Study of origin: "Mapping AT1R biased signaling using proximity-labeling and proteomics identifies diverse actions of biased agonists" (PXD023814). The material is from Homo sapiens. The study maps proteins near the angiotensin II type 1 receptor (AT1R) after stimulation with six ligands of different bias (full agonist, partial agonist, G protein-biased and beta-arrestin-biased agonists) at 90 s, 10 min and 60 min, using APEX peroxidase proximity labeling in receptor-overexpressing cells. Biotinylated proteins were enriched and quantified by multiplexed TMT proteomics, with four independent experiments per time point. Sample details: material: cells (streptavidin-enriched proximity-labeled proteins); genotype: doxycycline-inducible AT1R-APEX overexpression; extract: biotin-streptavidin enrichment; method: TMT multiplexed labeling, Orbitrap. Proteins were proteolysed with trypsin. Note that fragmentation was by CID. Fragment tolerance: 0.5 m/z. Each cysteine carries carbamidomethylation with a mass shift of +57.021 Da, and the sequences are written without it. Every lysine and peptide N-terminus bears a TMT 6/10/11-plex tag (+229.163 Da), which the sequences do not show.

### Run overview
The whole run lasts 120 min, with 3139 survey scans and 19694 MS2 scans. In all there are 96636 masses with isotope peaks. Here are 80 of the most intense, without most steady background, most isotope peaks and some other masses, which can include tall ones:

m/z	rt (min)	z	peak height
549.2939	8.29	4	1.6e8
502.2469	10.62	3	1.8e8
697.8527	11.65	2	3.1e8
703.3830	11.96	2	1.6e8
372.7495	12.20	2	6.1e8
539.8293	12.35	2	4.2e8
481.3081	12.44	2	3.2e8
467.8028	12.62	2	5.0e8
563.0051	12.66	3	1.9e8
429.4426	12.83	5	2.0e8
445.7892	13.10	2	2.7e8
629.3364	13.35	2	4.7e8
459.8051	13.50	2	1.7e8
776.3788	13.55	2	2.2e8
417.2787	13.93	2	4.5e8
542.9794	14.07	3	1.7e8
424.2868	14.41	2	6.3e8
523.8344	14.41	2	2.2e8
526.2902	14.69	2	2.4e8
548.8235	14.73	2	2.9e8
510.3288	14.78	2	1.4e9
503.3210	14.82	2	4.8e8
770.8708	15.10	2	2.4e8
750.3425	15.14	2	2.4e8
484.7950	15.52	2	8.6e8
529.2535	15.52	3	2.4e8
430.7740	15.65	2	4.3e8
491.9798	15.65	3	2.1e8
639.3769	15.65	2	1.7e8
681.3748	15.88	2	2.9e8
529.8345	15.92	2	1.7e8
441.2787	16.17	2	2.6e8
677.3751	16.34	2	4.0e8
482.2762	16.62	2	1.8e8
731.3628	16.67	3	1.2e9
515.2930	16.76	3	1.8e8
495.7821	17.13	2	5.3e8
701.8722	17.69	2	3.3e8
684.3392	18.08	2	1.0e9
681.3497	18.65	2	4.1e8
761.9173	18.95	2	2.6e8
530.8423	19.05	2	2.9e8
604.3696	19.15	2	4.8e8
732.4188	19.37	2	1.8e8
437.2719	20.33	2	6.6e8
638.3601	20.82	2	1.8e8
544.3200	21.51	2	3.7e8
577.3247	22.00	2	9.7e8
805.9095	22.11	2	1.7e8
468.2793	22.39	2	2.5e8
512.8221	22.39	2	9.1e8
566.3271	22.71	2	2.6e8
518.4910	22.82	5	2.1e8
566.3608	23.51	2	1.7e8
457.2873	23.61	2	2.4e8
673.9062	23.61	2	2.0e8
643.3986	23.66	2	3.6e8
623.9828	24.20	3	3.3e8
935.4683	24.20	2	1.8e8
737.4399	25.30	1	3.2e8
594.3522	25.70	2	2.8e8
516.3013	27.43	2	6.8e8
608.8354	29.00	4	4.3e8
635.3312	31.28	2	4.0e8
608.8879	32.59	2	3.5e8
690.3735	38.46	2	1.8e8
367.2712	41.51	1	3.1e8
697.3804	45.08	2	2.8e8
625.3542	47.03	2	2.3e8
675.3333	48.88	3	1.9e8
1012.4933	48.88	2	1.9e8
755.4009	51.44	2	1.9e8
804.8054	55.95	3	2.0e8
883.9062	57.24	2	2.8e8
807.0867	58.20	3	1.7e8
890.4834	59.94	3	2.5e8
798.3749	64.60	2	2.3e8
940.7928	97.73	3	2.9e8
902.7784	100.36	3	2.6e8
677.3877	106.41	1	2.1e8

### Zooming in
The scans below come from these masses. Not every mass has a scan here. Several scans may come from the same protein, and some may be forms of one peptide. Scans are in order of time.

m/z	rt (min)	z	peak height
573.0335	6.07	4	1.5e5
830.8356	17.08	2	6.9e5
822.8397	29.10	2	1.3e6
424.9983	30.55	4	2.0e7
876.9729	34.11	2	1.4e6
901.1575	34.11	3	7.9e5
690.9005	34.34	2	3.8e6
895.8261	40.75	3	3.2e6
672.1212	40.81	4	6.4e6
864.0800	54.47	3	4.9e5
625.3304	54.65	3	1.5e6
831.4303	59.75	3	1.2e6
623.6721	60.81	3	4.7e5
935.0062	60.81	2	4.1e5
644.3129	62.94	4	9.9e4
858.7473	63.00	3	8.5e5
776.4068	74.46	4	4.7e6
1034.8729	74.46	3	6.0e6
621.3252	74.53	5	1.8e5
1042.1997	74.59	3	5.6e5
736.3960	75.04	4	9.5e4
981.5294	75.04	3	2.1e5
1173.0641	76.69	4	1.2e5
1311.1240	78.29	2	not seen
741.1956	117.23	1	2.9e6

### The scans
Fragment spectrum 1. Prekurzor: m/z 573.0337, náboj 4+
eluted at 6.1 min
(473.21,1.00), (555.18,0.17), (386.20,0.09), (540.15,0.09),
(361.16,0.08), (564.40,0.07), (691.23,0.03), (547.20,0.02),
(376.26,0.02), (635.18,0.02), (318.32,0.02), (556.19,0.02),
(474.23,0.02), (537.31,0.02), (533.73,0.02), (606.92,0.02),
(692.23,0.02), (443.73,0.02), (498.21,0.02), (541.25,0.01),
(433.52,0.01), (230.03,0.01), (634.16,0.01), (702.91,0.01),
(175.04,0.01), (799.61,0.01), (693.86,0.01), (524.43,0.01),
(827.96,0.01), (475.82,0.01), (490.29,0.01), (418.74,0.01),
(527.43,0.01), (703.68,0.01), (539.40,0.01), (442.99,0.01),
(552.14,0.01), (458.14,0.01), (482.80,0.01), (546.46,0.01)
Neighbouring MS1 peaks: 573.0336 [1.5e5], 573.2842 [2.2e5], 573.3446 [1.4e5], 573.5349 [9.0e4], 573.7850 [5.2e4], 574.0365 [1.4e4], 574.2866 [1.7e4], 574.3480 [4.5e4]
Candidates, best first:
  PGGGHGSGGGQGPGDGHGSGGGK: 0.99
Protein: Insulin receptor substrate 4 (IRS4, O14654)
Fragment ions: [(376.26, "y1"), (547.20, "y4"), (691.23, "y6"), (635.18, "b5"), (540.15, "b11^2"), (473.21, "y3-NH3"), (474.23, "y3-NH3 M+1")]

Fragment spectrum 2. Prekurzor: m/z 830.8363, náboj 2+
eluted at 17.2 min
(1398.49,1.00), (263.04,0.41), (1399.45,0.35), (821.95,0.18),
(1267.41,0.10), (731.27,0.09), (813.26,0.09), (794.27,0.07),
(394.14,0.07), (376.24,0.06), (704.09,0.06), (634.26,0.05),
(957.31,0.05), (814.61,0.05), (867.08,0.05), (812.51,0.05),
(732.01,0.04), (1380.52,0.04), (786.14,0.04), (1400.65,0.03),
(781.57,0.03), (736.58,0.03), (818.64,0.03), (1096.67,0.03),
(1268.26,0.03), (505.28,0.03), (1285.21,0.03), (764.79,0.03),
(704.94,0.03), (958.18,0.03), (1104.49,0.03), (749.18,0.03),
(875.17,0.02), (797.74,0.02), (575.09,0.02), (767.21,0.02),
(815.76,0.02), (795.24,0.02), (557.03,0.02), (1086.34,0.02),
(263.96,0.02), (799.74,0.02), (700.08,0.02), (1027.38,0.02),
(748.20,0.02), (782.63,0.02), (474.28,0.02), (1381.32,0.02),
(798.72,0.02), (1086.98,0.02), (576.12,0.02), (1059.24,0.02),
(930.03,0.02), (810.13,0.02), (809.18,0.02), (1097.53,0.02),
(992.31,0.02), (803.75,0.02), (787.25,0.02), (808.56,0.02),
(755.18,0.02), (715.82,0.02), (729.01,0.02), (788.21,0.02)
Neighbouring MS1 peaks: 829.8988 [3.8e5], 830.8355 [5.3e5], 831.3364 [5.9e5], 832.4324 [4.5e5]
Candidates, best first:
  EDQEGSGGDYMPM(ox): 0.99
Protein: Insulin receptor substrate 4 (IRS4, O14654)
Fragment ions: [(263.04, "y2"), (394.14, "y3"), (557.03, "y4"), (786.14, "y7"), (731.27, "b4"), (1104.49, "b9"), (1267.41, "b10"), (1398.49, "b11"), (1086.34, "b9-H2O"), (1380.52, "b11-H2O"), (821.95, "precursor-H2O^2"), (787.25, "y7 M+1"), (1268.26, "b10 M+1"), (1399.45, "b11 M+1")]

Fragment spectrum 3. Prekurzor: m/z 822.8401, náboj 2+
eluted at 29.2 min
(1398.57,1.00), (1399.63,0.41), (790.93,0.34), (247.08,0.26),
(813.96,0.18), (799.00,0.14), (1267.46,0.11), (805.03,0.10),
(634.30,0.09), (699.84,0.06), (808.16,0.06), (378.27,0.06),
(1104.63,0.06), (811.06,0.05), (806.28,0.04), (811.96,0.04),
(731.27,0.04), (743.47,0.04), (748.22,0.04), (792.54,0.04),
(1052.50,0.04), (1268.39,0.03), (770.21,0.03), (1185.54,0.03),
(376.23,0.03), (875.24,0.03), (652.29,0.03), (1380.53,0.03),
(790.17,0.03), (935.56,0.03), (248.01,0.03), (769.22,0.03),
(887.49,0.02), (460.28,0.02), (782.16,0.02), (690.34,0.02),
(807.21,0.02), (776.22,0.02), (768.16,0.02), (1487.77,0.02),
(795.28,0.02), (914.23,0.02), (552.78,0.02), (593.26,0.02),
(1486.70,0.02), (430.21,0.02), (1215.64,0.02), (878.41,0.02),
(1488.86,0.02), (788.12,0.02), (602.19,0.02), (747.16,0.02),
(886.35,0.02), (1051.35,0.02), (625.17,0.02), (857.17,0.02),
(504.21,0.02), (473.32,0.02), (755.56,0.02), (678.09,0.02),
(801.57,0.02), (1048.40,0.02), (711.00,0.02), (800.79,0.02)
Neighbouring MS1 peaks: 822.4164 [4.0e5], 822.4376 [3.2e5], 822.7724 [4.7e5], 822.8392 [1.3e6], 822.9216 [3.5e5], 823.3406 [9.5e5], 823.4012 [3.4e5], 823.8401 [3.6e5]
Against scan 2, this peptide measures about 15.99 Da lighter. The peaks in common include scan 2's b4, b10 and b11. Shifted by that mass: that scan's y2 to 247.08, y3 to 378.27, y7 to 770.21.
Candidates, best first:
  EDQEGSGGDYMPM: 0.99
Protein: Insulin receptor substrate 4 (IRS4, O14654)
Fragment ions: [(247.08, "y2"), (378.27, "y3"), (770.21, "y7"), (731.27, "b4"), (875.24, "b6"), (1267.46, "b10"), (1398.57, "b11"), (1380.53, "b11-H2O"), (813.96, "precursor-H2O^2"), (1399.63, "b11 M+1")]

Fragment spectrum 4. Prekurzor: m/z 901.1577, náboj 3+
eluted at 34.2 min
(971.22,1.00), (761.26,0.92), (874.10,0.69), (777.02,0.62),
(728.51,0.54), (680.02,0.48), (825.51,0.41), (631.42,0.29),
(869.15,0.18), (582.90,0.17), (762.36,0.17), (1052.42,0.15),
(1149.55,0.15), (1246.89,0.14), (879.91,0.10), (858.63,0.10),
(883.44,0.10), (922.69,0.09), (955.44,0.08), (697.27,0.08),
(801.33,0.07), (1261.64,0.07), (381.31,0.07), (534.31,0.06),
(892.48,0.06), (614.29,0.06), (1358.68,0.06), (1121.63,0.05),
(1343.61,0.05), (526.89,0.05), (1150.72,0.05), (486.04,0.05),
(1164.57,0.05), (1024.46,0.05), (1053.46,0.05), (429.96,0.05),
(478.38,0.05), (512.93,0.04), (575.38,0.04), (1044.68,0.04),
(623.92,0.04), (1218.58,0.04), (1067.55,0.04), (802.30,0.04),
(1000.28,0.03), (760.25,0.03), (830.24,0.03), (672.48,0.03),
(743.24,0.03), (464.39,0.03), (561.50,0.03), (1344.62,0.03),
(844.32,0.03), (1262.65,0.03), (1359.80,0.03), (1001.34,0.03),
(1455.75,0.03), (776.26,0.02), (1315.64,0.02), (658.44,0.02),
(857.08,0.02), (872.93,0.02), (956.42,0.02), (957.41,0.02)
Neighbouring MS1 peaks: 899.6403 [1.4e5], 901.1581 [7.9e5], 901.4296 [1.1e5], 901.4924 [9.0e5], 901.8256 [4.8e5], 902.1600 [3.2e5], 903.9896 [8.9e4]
Candidates, best first:
  QQQM(ox)PPPPPPPPPPPPAGGTGGK: 0.99
Protein: Insulin receptor substrate 4 (IRS4, O14654)
Fragment ions: [(776.26, "y7"), (1067.55, "y10"), (534.31, "y10^2"), (1164.57, "y11"), (582.90, "y11^2"), (1261.64, "y12"), (1358.68, "y13"), (680.02, "y13^2"), (1455.75, "y14"), (728.51, "y14^2"), (777.02, "y15^2"), (825.51, "y16^2"), (874.10, "y17^2"), (922.69, "y18^2"), (971.22, "y19^2"), (1044.68, "y20^2"), (614.29, "b3"), (761.26, "b4"), (858.63, "b5"), (955.44, "b6"), (1052.42, "b7"), (1149.55, "b8"), (1246.89, "b9"), (1343.61, "b10"), (743.24, "b4-H2O"), (631.42, "y12^2 or y5-NH3"), (762.36, "b4 M+1"), (956.42, "b6 M+1"), (1053.46, "b7 M+1"), (1150.72, "b8 M+1"), (1262.65, "y12 M+1"), (1344.62, "b10 M+1"), (1359.80, "y13 M+1")]

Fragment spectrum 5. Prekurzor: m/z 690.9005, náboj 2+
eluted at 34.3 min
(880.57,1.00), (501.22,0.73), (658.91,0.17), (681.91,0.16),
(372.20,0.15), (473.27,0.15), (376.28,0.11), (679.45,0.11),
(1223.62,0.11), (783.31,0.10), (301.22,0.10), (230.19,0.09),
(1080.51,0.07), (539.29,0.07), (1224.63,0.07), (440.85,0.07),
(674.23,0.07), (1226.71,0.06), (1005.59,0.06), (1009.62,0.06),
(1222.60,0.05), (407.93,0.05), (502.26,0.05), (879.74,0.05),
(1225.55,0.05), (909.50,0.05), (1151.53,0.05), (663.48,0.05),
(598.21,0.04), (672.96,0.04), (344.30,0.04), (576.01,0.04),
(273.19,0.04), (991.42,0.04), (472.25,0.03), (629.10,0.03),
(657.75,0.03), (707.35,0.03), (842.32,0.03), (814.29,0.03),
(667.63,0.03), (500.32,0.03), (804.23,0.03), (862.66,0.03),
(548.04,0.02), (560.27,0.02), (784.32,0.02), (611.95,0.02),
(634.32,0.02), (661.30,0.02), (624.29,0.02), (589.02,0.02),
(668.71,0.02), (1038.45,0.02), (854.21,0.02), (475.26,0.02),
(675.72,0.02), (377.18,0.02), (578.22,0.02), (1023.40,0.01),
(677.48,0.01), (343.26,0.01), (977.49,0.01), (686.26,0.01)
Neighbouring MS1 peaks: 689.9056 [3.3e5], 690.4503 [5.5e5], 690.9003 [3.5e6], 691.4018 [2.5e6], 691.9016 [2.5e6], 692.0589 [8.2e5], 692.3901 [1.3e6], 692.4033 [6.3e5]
Candidates, best first:
  AAEPPFYK: 0.99
Protein: Insulin receptor substrate 4 (IRS4, O14654)
Fragment ions: [(376.28, "y1"), (539.29, "y2"), (783.31, "y4"), (880.57, "y5"), (440.85, "y5^2"), (1009.62, "y6"), (1080.51, "y7"), (301.22, "b1"), (372.20, "b2"), (501.22, "b3"), (598.21, "b4"), (842.32, "b6"), (1005.59, "b7"), (991.42, "y6-H2O"), (273.19, "a1"), (344.30, "a2"), (473.27, "a3"), (681.91, "precursor-H2O^2"), (377.18, "y1 M+1"), (502.26, "b3 M+1"), (784.32, "y4 M+1")]

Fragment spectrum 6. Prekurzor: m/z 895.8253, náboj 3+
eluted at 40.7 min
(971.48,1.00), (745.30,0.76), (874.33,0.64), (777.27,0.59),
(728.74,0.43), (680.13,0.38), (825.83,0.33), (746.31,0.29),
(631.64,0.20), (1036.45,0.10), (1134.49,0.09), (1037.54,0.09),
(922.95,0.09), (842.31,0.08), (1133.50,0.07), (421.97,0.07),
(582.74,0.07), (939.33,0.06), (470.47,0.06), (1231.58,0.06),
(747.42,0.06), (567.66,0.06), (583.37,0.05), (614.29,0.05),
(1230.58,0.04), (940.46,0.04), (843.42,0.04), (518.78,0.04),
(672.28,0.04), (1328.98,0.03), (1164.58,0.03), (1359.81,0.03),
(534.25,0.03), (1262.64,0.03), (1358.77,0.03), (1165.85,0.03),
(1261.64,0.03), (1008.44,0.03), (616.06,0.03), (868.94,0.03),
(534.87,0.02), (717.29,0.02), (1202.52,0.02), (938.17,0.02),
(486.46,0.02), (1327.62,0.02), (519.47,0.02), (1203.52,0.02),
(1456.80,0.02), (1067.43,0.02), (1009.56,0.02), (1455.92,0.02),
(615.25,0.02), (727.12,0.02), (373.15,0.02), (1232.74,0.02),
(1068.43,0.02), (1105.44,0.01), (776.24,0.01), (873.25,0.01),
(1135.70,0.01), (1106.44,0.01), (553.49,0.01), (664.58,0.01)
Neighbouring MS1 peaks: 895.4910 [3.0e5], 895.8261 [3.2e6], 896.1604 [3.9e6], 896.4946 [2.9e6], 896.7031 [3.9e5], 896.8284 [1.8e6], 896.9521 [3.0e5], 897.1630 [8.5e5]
Compared with scan 4, the neutral mass is about 16.00 Da lighter. Recurring here: that scan's y13, y13^2, y14^2, y15^2, y16^2, y17^2, y18^2 and y19^2. Shifted by that mass: that scan's b4 to 745.30, b5 to 842.31, b6 to 939.33, b8 to 1133.50, b9 to 1230.58.
Candidates, best first:
  QQQMPPPPPPPPPPPPAGGTGGK: 0.99
Protein: Insulin receptor substrate 4 (IRS4, O14654)
Fragment ions: [(534.25, "y10^2"), (582.74, "y11^2"), (1261.64, "y12"), (631.64, "y12^2"), (1358.77, "y13"), (680.13, "y13^2"), (728.74, "y14^2"), (777.27, "y15^2"), (825.83, "y16^2"), (874.33, "y17^2"), (922.95, "y18^2"), (971.48, "y19^2"), (614.29, "b3"), (745.30, "b4"), (842.31, "b5"), (939.33, "b6"), (1133.50, "b8"), (1230.58, "b9"), (1327.62, "b10"), (717.29, "a4"), (1008.44, "a7"), (1036.45, "b7 or y20^2"), (615.25, "b3 M+1"), (746.31, "b4 M+1"), (843.42, "b5 M+1"), (940.46, "b6 M+1")]

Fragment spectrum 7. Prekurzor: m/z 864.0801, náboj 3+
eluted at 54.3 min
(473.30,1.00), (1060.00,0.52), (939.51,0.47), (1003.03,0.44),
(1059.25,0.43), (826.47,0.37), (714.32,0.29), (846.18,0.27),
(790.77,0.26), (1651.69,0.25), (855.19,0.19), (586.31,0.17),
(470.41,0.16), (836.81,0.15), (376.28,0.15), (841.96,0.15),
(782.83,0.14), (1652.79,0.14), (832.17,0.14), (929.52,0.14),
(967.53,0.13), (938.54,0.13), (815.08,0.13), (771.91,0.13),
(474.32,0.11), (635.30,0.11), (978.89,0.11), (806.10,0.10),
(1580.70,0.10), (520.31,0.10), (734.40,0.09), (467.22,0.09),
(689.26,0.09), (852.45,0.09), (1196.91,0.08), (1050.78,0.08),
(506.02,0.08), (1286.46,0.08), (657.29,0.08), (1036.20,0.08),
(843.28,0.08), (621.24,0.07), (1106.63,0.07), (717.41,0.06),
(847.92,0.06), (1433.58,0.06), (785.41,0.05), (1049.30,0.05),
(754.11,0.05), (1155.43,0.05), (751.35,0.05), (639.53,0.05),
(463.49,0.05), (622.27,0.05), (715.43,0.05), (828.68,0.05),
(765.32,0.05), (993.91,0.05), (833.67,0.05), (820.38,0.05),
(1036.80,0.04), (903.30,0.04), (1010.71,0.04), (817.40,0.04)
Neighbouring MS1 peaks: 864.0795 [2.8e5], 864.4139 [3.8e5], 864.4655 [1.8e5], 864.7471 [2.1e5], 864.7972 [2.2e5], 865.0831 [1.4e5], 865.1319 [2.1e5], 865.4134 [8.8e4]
Candidates, best first:
  DNDSESDYMFM(ox)APGAGAIPK: 0.95
Protein: Insulin receptor substrate 4 (IRS4, O14654)
Fragment ions: [(376.28, "y1"), (473.30, "y2"), (586.31, "y3"), (657.29, "y4"), (714.32, "y5"), (785.41, "y6"), (939.51, "y8"), (470.41, "y8^2"), (1010.71, "y9"), (506.02, "y9^2"), (1155.43, "b8"), (1286.46, "b9"), (1433.58, "b10"), (717.41, "b10^2"), (1580.70, "b11"), (790.77, "b11^2"), (1651.69, "b12"), (826.47, "b12^2"), (903.30, "b14^2"), (967.53, "b16^2"), (1003.03, "b17^2"), (1059.25, "b18^2"), (639.53, "y4-H2O"), (817.40, "b12-H2O^2"), (993.91, "b17-H2O^2"), (474.32, "y2 M+1"), (715.43, "y5 M+1"), (1652.79, "b12 M+1")]

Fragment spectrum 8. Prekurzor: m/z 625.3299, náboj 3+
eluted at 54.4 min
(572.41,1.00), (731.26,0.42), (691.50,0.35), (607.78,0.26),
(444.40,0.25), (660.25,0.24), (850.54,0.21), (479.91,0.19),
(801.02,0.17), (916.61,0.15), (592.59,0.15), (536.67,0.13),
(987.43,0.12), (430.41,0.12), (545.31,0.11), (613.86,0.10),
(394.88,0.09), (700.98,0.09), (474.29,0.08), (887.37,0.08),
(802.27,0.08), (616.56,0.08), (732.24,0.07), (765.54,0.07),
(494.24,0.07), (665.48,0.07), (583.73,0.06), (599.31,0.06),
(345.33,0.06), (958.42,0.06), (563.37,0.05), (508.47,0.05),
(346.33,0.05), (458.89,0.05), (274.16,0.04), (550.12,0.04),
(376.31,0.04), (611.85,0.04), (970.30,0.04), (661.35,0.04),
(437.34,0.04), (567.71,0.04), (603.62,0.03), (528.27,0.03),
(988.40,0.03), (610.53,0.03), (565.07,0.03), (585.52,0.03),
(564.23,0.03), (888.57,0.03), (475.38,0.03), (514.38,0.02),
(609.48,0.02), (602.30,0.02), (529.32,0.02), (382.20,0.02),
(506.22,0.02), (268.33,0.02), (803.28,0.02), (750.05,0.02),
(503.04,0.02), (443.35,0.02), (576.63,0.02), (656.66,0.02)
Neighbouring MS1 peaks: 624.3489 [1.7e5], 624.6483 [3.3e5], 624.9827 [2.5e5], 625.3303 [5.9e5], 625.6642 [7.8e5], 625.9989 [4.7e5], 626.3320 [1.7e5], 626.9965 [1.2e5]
Candidates, best first:
  WFQPVANAADAEAVR: 0.99
Protein: Insulin receptor substrate 4 (IRS4, O14654)
Fragment ions: [(274.16, "y2"), (474.29, "y4"), (545.31, "y5"), (660.25, "y6"), (731.26, "y7"), (916.61, "y9"), (458.89, "y9^2"), (987.43, "y10"), (494.24, "y10^2"), (592.59, "y12^2"), (691.50, "b3"), (394.88, "b4^2"), (887.37, "b5"), (444.40, "b5^2"), (958.42, "b6"), (479.91, "b6^2"), (536.67, "b7^2"), (572.41, "b8^2"), (607.78, "b9^2"), (700.98, "b11^2"), (801.02, "b13^2"), (850.54, "b14^2"), (475.38, "y4 M+1"), (661.35, "y6 M+1"), (732.24, "y7 M+1"), (988.40, "y10 M+1")]

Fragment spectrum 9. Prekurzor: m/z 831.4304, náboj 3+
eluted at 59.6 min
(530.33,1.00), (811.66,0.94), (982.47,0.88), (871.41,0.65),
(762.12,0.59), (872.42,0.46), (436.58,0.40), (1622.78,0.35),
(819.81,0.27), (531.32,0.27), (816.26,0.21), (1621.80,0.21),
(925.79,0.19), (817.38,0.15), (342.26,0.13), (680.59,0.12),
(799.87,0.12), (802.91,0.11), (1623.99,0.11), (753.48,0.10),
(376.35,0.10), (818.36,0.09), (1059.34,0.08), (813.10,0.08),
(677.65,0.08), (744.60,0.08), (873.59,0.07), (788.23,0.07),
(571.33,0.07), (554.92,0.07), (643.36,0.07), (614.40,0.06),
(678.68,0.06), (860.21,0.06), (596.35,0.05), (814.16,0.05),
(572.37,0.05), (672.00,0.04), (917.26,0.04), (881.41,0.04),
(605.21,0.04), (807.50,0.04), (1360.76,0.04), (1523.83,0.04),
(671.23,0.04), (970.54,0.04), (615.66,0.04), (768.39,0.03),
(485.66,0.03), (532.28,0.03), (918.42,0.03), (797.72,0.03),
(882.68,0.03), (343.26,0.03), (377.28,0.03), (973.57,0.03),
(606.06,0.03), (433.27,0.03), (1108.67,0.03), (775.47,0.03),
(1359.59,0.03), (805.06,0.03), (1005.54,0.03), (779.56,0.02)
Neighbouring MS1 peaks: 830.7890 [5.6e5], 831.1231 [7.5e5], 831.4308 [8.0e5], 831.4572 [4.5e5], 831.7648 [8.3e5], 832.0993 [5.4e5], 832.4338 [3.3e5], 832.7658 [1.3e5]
Candidates, best first:
  SSPLGQNDN(deam)SEYVPMLPGK: 0.45
  SSPLGQN(deam)DNSEYVPMLPGK: 0.45
  SSPLGQ(deam)NDNSEYVPMLPGK: 0.05
The site of the modification is ambiguous.
Protein: Insulin receptor substrate 4 (IRS4, O14654)
Fragment ions under the best match: [(376.35, "y1"), (433.27, "y2"), (530.33, "y3"), (871.41, "y6"), (436.58, "y6^2"), (970.54, "y7"), (614.40, "b4"), (1359.59, "b11"), (680.59, "b11^2"), (762.12, "b12^2"), (1621.80, "b13"), (811.66, "b13^2"), (860.21, "b14^2"), (925.79, "b15^2"), (1059.34, "b18^2"), (596.35, "b4-H2O"), (377.28, "y1 M+1"), (531.32, "y3 M+1"), (872.42, "y6 M+1")]

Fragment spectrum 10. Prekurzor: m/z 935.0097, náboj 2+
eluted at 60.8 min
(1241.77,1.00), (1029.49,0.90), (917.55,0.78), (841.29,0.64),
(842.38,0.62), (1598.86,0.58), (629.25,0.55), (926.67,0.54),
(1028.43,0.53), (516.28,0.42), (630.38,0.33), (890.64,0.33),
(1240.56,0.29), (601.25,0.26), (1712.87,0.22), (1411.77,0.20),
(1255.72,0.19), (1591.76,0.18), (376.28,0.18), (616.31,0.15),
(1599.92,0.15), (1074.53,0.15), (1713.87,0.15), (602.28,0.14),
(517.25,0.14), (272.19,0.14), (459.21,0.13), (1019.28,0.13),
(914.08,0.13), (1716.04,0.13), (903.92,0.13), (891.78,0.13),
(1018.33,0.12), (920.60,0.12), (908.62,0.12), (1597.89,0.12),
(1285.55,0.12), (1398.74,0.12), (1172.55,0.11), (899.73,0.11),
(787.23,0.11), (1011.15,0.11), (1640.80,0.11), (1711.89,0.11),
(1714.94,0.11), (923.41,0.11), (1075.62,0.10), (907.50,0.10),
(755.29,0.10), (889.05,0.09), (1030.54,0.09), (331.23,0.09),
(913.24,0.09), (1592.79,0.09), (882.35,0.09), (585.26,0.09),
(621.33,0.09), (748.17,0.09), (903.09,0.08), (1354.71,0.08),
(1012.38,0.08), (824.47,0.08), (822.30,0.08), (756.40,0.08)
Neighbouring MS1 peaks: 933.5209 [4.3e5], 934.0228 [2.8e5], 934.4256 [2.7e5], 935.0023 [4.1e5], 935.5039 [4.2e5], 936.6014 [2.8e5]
Candidates, best first:
  TQGLPDSWGIIAEPR: 0.98
Protein: Insulin receptor substrate 4 (IRS4, O14654)
Fragment ions: [(272.19, "y2"), (585.26, "y5"), (755.29, "y7"), (1028.43, "y9"), (1240.56, "y11"), (331.23, "b1"), (459.21, "b2"), (516.28, "b3"), (629.25, "b4"), (841.29, "b6"), (923.41, "y8-H2O"), (824.47, "b6-NH3"), (601.25, "a4"), (517.25, "b3 M+1")]

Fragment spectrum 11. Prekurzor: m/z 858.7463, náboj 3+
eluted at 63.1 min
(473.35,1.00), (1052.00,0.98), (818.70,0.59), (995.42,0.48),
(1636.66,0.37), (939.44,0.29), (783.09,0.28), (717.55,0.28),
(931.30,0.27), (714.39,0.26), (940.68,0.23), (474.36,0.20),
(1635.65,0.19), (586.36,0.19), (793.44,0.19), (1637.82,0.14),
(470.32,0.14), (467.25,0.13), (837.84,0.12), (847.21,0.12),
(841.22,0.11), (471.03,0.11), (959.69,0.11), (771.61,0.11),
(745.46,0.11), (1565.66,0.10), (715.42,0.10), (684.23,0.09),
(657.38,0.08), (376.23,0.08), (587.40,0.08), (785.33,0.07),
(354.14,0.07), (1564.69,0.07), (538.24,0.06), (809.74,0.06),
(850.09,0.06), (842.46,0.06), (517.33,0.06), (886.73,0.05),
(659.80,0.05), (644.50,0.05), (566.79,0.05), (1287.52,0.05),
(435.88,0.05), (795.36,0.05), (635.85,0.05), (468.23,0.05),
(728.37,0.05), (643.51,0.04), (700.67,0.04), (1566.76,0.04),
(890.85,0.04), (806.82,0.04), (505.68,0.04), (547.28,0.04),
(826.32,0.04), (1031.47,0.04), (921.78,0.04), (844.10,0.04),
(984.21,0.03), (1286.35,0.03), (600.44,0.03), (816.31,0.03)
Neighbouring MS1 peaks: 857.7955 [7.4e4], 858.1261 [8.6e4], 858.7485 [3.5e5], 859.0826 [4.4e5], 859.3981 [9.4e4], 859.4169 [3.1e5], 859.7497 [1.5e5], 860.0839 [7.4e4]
Relative to scan 7, the neutral mass is about 16.00 Da lighter. The peaks in common include scan 7's y2, y3, y4, y5, y6, y8, y8^2 and y9^2. Moved by the same mass, divided by the ion's charge: that scan's b11 to 1564.69, b12 to 1635.65, b12^2 to 818.70, b16^2 to 959.69.
Candidates, best first:
  DNDSESDYMFMAPGAGAIPK: 0.99
Protein: Insulin receptor substrate 4 (IRS4, O14654)
Fragment ions: [(376.23, "y1"), (473.35, "y2"), (586.36, "y3"), (657.38, "y4"), (714.39, "y5"), (785.33, "y6"), (939.44, "y8"), (470.32, "y8^2"), (505.68, "y9^2"), (1286.35, "b9"), (717.55, "b10^2"), (1564.69, "b11"), (1635.65, "b12"), (818.70, "b12^2"), (931.30, "b15^2"), (959.69, "b16^2"), (783.09, "b11^2 or y13-H2O^2"), (474.36, "y2 M+1"), (587.40, "y3 M+1"), (715.42, "y5 M+1")]

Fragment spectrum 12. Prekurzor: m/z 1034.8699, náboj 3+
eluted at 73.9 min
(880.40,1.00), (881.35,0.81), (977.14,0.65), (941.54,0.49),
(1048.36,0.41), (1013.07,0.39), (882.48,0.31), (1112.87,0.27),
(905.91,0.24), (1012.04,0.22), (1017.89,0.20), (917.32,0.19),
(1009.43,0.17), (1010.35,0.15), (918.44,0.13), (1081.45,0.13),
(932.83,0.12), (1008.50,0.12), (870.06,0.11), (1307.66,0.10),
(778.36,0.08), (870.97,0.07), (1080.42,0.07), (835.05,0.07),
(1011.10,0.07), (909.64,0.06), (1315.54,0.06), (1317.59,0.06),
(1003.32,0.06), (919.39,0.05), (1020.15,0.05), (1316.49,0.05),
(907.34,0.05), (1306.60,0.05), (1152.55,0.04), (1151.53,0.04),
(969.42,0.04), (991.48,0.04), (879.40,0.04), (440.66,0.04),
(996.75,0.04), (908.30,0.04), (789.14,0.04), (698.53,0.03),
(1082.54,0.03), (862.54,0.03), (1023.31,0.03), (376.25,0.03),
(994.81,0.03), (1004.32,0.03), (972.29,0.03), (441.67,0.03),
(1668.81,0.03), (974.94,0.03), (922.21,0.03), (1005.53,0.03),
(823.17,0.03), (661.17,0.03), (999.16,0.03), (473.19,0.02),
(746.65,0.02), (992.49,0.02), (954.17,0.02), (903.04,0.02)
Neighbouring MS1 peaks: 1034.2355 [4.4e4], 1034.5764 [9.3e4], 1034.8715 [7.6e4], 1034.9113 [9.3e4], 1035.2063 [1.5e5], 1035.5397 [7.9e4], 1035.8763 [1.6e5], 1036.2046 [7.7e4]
Compared with scan 5, this peptide measures about 1721.80 Da heavier. Shared peaks include that scan's y1, y5, y5^2, y6 and y7.
Candidates, best first:
  CGTLGAQPDGEPAALAAAAAAEPPFYK: 0.90
Protein: Insulin receptor substrate 4 (IRS4, O14654)
Fragment ions: [(376.25, "y1"), (880.40, "y5"), (440.66, "y5^2"), (1009.43, "y6"), (1080.42, "y7"), (1151.53, "y8"), (661.17, "b4"), (789.14, "b6"), (917.32, "b7"), (1315.54, "b11"), (870.06, "b16^2"), (905.91, "b17^2"), (1012.04, "b20^2"), (991.48, "y6-H2O"), (918.44, "b7 M+1"), (1316.49, "b11 M+1")]

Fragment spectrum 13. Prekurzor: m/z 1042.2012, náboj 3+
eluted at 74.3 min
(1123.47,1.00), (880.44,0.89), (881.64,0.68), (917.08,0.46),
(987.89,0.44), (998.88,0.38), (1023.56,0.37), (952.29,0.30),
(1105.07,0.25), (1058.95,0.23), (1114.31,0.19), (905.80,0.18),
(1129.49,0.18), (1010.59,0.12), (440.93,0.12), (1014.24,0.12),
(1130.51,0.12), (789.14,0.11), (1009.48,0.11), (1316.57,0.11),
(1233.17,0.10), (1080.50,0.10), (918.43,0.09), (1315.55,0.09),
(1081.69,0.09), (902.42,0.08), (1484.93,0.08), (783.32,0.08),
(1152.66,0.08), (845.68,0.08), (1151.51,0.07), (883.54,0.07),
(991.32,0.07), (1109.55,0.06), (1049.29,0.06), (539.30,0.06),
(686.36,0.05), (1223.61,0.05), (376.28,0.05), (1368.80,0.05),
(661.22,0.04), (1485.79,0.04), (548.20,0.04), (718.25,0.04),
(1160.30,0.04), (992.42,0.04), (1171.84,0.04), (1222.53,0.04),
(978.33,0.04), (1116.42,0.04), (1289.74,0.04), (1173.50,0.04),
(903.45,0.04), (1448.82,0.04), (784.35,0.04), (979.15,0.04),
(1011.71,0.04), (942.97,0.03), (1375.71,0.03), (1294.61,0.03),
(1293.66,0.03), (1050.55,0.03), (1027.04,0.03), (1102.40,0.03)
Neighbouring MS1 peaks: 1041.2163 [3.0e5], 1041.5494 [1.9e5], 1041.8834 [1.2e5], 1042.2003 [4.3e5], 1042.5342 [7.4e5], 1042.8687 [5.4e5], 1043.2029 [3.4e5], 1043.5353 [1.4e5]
Candidates, best first: unknown

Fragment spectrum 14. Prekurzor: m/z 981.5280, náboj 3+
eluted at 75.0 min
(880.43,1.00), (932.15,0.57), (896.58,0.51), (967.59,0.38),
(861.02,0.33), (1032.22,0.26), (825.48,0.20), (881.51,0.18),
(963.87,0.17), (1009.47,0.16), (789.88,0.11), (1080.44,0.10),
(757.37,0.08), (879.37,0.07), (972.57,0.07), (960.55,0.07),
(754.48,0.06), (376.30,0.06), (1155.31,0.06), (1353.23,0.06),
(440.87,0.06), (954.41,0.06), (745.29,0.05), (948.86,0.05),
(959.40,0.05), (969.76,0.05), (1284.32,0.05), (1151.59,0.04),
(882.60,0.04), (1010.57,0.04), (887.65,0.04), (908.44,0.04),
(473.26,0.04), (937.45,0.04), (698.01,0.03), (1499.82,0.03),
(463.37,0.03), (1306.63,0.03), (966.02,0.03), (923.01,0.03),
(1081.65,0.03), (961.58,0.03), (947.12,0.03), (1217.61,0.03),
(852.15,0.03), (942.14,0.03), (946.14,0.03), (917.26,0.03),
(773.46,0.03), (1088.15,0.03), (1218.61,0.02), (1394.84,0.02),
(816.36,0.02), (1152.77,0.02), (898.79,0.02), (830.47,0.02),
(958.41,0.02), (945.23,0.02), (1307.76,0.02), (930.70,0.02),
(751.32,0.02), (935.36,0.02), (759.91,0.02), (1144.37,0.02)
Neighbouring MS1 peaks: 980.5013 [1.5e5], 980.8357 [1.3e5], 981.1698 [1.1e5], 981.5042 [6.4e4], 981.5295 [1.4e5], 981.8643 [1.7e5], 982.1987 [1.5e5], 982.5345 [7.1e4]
Against scan 12, this peptide measures about 160.03 Da lighter. Shared peaks include that scan's y1, y5, y6 and y8. Shifted by that mass, divided by the ion's charge: scan 12's b7 to 757.37 (b6 here), b16^2 to 789.88 (b15^2 here), b17^2 to 825.48 (b16^2 here), b20^2 to 932.15 (b19^2 here).
Candidates, best first:
  GTLGAQPDGEPAALAAAAAAEPPFYK: 0.90
Protein: Insulin receptor substrate 4 (IRS4, O14654)
Fragment ions: [(376.30, "y1"), (880.43, "y5"), (1009.47, "y6"), (1151.59, "y8"), (757.37, "b6"), (754.48, "b14^2"), (789.88, "b15^2"), (825.48, "b16^2"), (861.02, "b17^2"), (896.58, "b18^2"), (932.15, "b19^2"), (967.59, "b20^2"), (1032.22, "b21^2"), (1306.63, "b12-NH3"), (816.36, "b16-H2O^2"), (473.26, "a3"), (1080.44, "y7 or b22^2"), (881.51, "y5 M+1"), (1010.57, "y6 M+1"), (1152.77, "y8 M+1"), (1307.76, "b12-NH3 M+1")]

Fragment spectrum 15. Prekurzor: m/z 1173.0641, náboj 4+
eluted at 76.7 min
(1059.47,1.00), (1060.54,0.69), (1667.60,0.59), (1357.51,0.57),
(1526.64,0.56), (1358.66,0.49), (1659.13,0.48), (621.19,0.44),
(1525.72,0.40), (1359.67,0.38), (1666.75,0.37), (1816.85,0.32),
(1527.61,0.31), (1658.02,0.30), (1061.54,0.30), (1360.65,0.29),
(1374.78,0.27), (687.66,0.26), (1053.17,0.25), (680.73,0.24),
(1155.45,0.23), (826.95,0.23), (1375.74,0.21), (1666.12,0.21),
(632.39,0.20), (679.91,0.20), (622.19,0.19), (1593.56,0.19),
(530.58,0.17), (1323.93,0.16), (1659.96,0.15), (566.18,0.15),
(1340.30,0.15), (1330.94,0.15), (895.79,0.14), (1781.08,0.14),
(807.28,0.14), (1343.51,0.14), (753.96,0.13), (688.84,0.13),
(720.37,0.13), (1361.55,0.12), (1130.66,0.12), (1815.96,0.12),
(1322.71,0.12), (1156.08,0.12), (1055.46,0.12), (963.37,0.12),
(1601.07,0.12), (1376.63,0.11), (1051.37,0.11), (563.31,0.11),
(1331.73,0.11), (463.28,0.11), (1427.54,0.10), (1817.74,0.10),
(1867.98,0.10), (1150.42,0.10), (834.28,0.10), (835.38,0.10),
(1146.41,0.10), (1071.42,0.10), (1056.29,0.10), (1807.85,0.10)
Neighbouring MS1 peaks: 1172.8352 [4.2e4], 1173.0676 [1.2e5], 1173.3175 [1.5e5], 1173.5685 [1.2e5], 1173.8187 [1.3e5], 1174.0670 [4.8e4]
Candidates, best first:
  AFDEDEDDPYVPM(ox)RPGVATPLVSSSDYMPMAPQNVSASK isolated at M+1: 0.50
  AFDEDEDDPYVPMRPGVATPLVSSSDYM(ox)PMAPQNVSASK isolated at M+1: 0.30
  AFDEDEDDPYVPMRPGVATPLVSSSDYMPM(ox)APQNVSASK isolated at M+1: 0.10
The site of the modification is ambiguous.
Protein: Insulin receptor substrate 4 (IRS4, O14654)
Fragment ions under the best match: [(463.28, "y2"), (621.19, "y4"), (720.37, "y5"), (834.28, "y6"), (1059.47, "y8"), (1130.66, "y9"), (679.91, "y11^2"), (826.95, "y13^2"), (563.31, "b3"), (807.28, "b5"), (1051.37, "b7"), (632.39, "b9^2"), (1525.72, "b11"), (963.37, "b14^2"), (1330.94, "b22^2"), (1666.12, "b28^2"), (1867.98, "y33-H2O^2"), (622.19, "y4 M+1"), (1060.54, "y8 M+1")]

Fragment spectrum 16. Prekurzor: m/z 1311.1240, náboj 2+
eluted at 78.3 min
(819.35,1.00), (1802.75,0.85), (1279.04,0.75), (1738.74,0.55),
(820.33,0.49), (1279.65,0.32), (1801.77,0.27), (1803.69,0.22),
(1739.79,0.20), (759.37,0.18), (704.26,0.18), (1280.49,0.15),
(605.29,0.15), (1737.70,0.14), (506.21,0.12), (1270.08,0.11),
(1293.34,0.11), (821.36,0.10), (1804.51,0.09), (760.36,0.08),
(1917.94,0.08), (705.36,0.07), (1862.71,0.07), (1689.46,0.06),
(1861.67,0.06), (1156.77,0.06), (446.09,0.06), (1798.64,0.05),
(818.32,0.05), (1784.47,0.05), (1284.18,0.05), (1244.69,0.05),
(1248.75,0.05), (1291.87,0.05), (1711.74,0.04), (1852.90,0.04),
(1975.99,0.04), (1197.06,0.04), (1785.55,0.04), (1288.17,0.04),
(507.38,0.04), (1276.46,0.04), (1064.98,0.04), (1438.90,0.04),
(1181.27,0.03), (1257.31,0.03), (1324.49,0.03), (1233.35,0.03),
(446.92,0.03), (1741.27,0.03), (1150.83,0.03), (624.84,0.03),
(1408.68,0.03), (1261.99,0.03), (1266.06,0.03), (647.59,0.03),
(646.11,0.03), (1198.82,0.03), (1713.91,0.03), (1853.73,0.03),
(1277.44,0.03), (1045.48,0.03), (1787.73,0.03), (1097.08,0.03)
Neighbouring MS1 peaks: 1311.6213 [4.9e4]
Candidates, best first:
  IYVVDPFSECCM(ox)DISLSPSR isolated at M+1: 0.99
Protein: Insulin receptor substrate 4 (IRS4, O14654)
Fragment ions: [(446.09, "y4"), (646.11, "y6"), (759.37, "y7"), (1801.77, "y15"), (506.21, "b2"), (605.29, "b3"), (704.26, "b4"), (819.35, "b5"), (1279.65, "b9"), (1861.67, "b13"), (1324.49, "y11-NH3"), (1045.48, "b7-H2O"), (507.38, "b2 M+1"), (705.36, "b4 M+1"), (760.36, "y7 M+1"), (820.33, "b5 M+1"), (1280.49, "b9 M+1"), (1862.71, "b13 M+1")]

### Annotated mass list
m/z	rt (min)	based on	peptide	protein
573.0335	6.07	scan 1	PGGGHGSGGGQGPGDGHGSGGGK	IRS4
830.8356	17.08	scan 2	EDQEGSGGDYMPM(ox)	IRS4
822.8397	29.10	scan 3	EDQEGSGGDYMPM	IRS4
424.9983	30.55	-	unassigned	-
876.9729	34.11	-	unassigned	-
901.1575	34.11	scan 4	QQQM(ox)PPPPPPPPPPPPAGGTGGK	IRS4
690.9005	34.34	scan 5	AAEPPFYK	IRS4
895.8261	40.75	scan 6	QQQMPPPPPPPPPPPPAGGTGGK	IRS4
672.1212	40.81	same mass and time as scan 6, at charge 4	QQQMPPPPPPPPPPPPAGGTGGK	IRS4
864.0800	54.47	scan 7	DNDSESDYMFM(ox)APGAGAIPK	IRS4
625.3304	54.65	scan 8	WFQPVANAADAEAVR	IRS4
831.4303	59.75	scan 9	SSPLGQNDN(deam)SEYVPMLPGK (site uncertain)	IRS4
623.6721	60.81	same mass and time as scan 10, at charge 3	TQGLPDSWGIIAEPR	IRS4
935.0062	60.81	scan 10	TQGLPDSWGIIAEPR	IRS4
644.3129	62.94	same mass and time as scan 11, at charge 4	DNDSESDYMFMAPGAGAIPK	IRS4
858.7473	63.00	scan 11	DNDSESDYMFMAPGAGAIPK	IRS4
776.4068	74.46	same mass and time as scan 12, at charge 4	CGTLGAQPDGEPAALAAAAAAEPPFYK	IRS4
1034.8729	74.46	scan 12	CGTLGAQPDGEPAALAAAAAAEPPFYK	IRS4
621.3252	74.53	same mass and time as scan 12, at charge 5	CGTLGAQPDGEPAALAAAAAAEPPFYK	IRS4
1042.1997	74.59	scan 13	unassigned	-
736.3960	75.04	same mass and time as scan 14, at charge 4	GTLGAQPDGEPAALAAAAAAEPPFYK	IRS4
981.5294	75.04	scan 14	GTLGAQPDGEPAALAAAAAAEPPFYK	IRS4
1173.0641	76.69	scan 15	AFDEDEDDPYVPM(ox)RPGVATPLVSSSDYMPMAPQNVSASK isolated at M+1 (site uncertain)	IRS4
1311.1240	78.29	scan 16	IYVVDPFSECCM(ox)DISLSPSR isolated at M+1	IRS4
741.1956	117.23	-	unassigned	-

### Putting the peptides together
- Scans 1, 2, 3, 4, 5, 6, 7, 8, 9, 10, 11, 12, 14, 15 and 16: 12 peptides of Insulin receptor substrate 4 (IRS4, O14654). These scans cover residues 206-232, 478-490, 564-586, 624-646, 691-729, 772-791, 817-835, 938-952, 1045-1064 and 1162-1176 of its 1257 residues.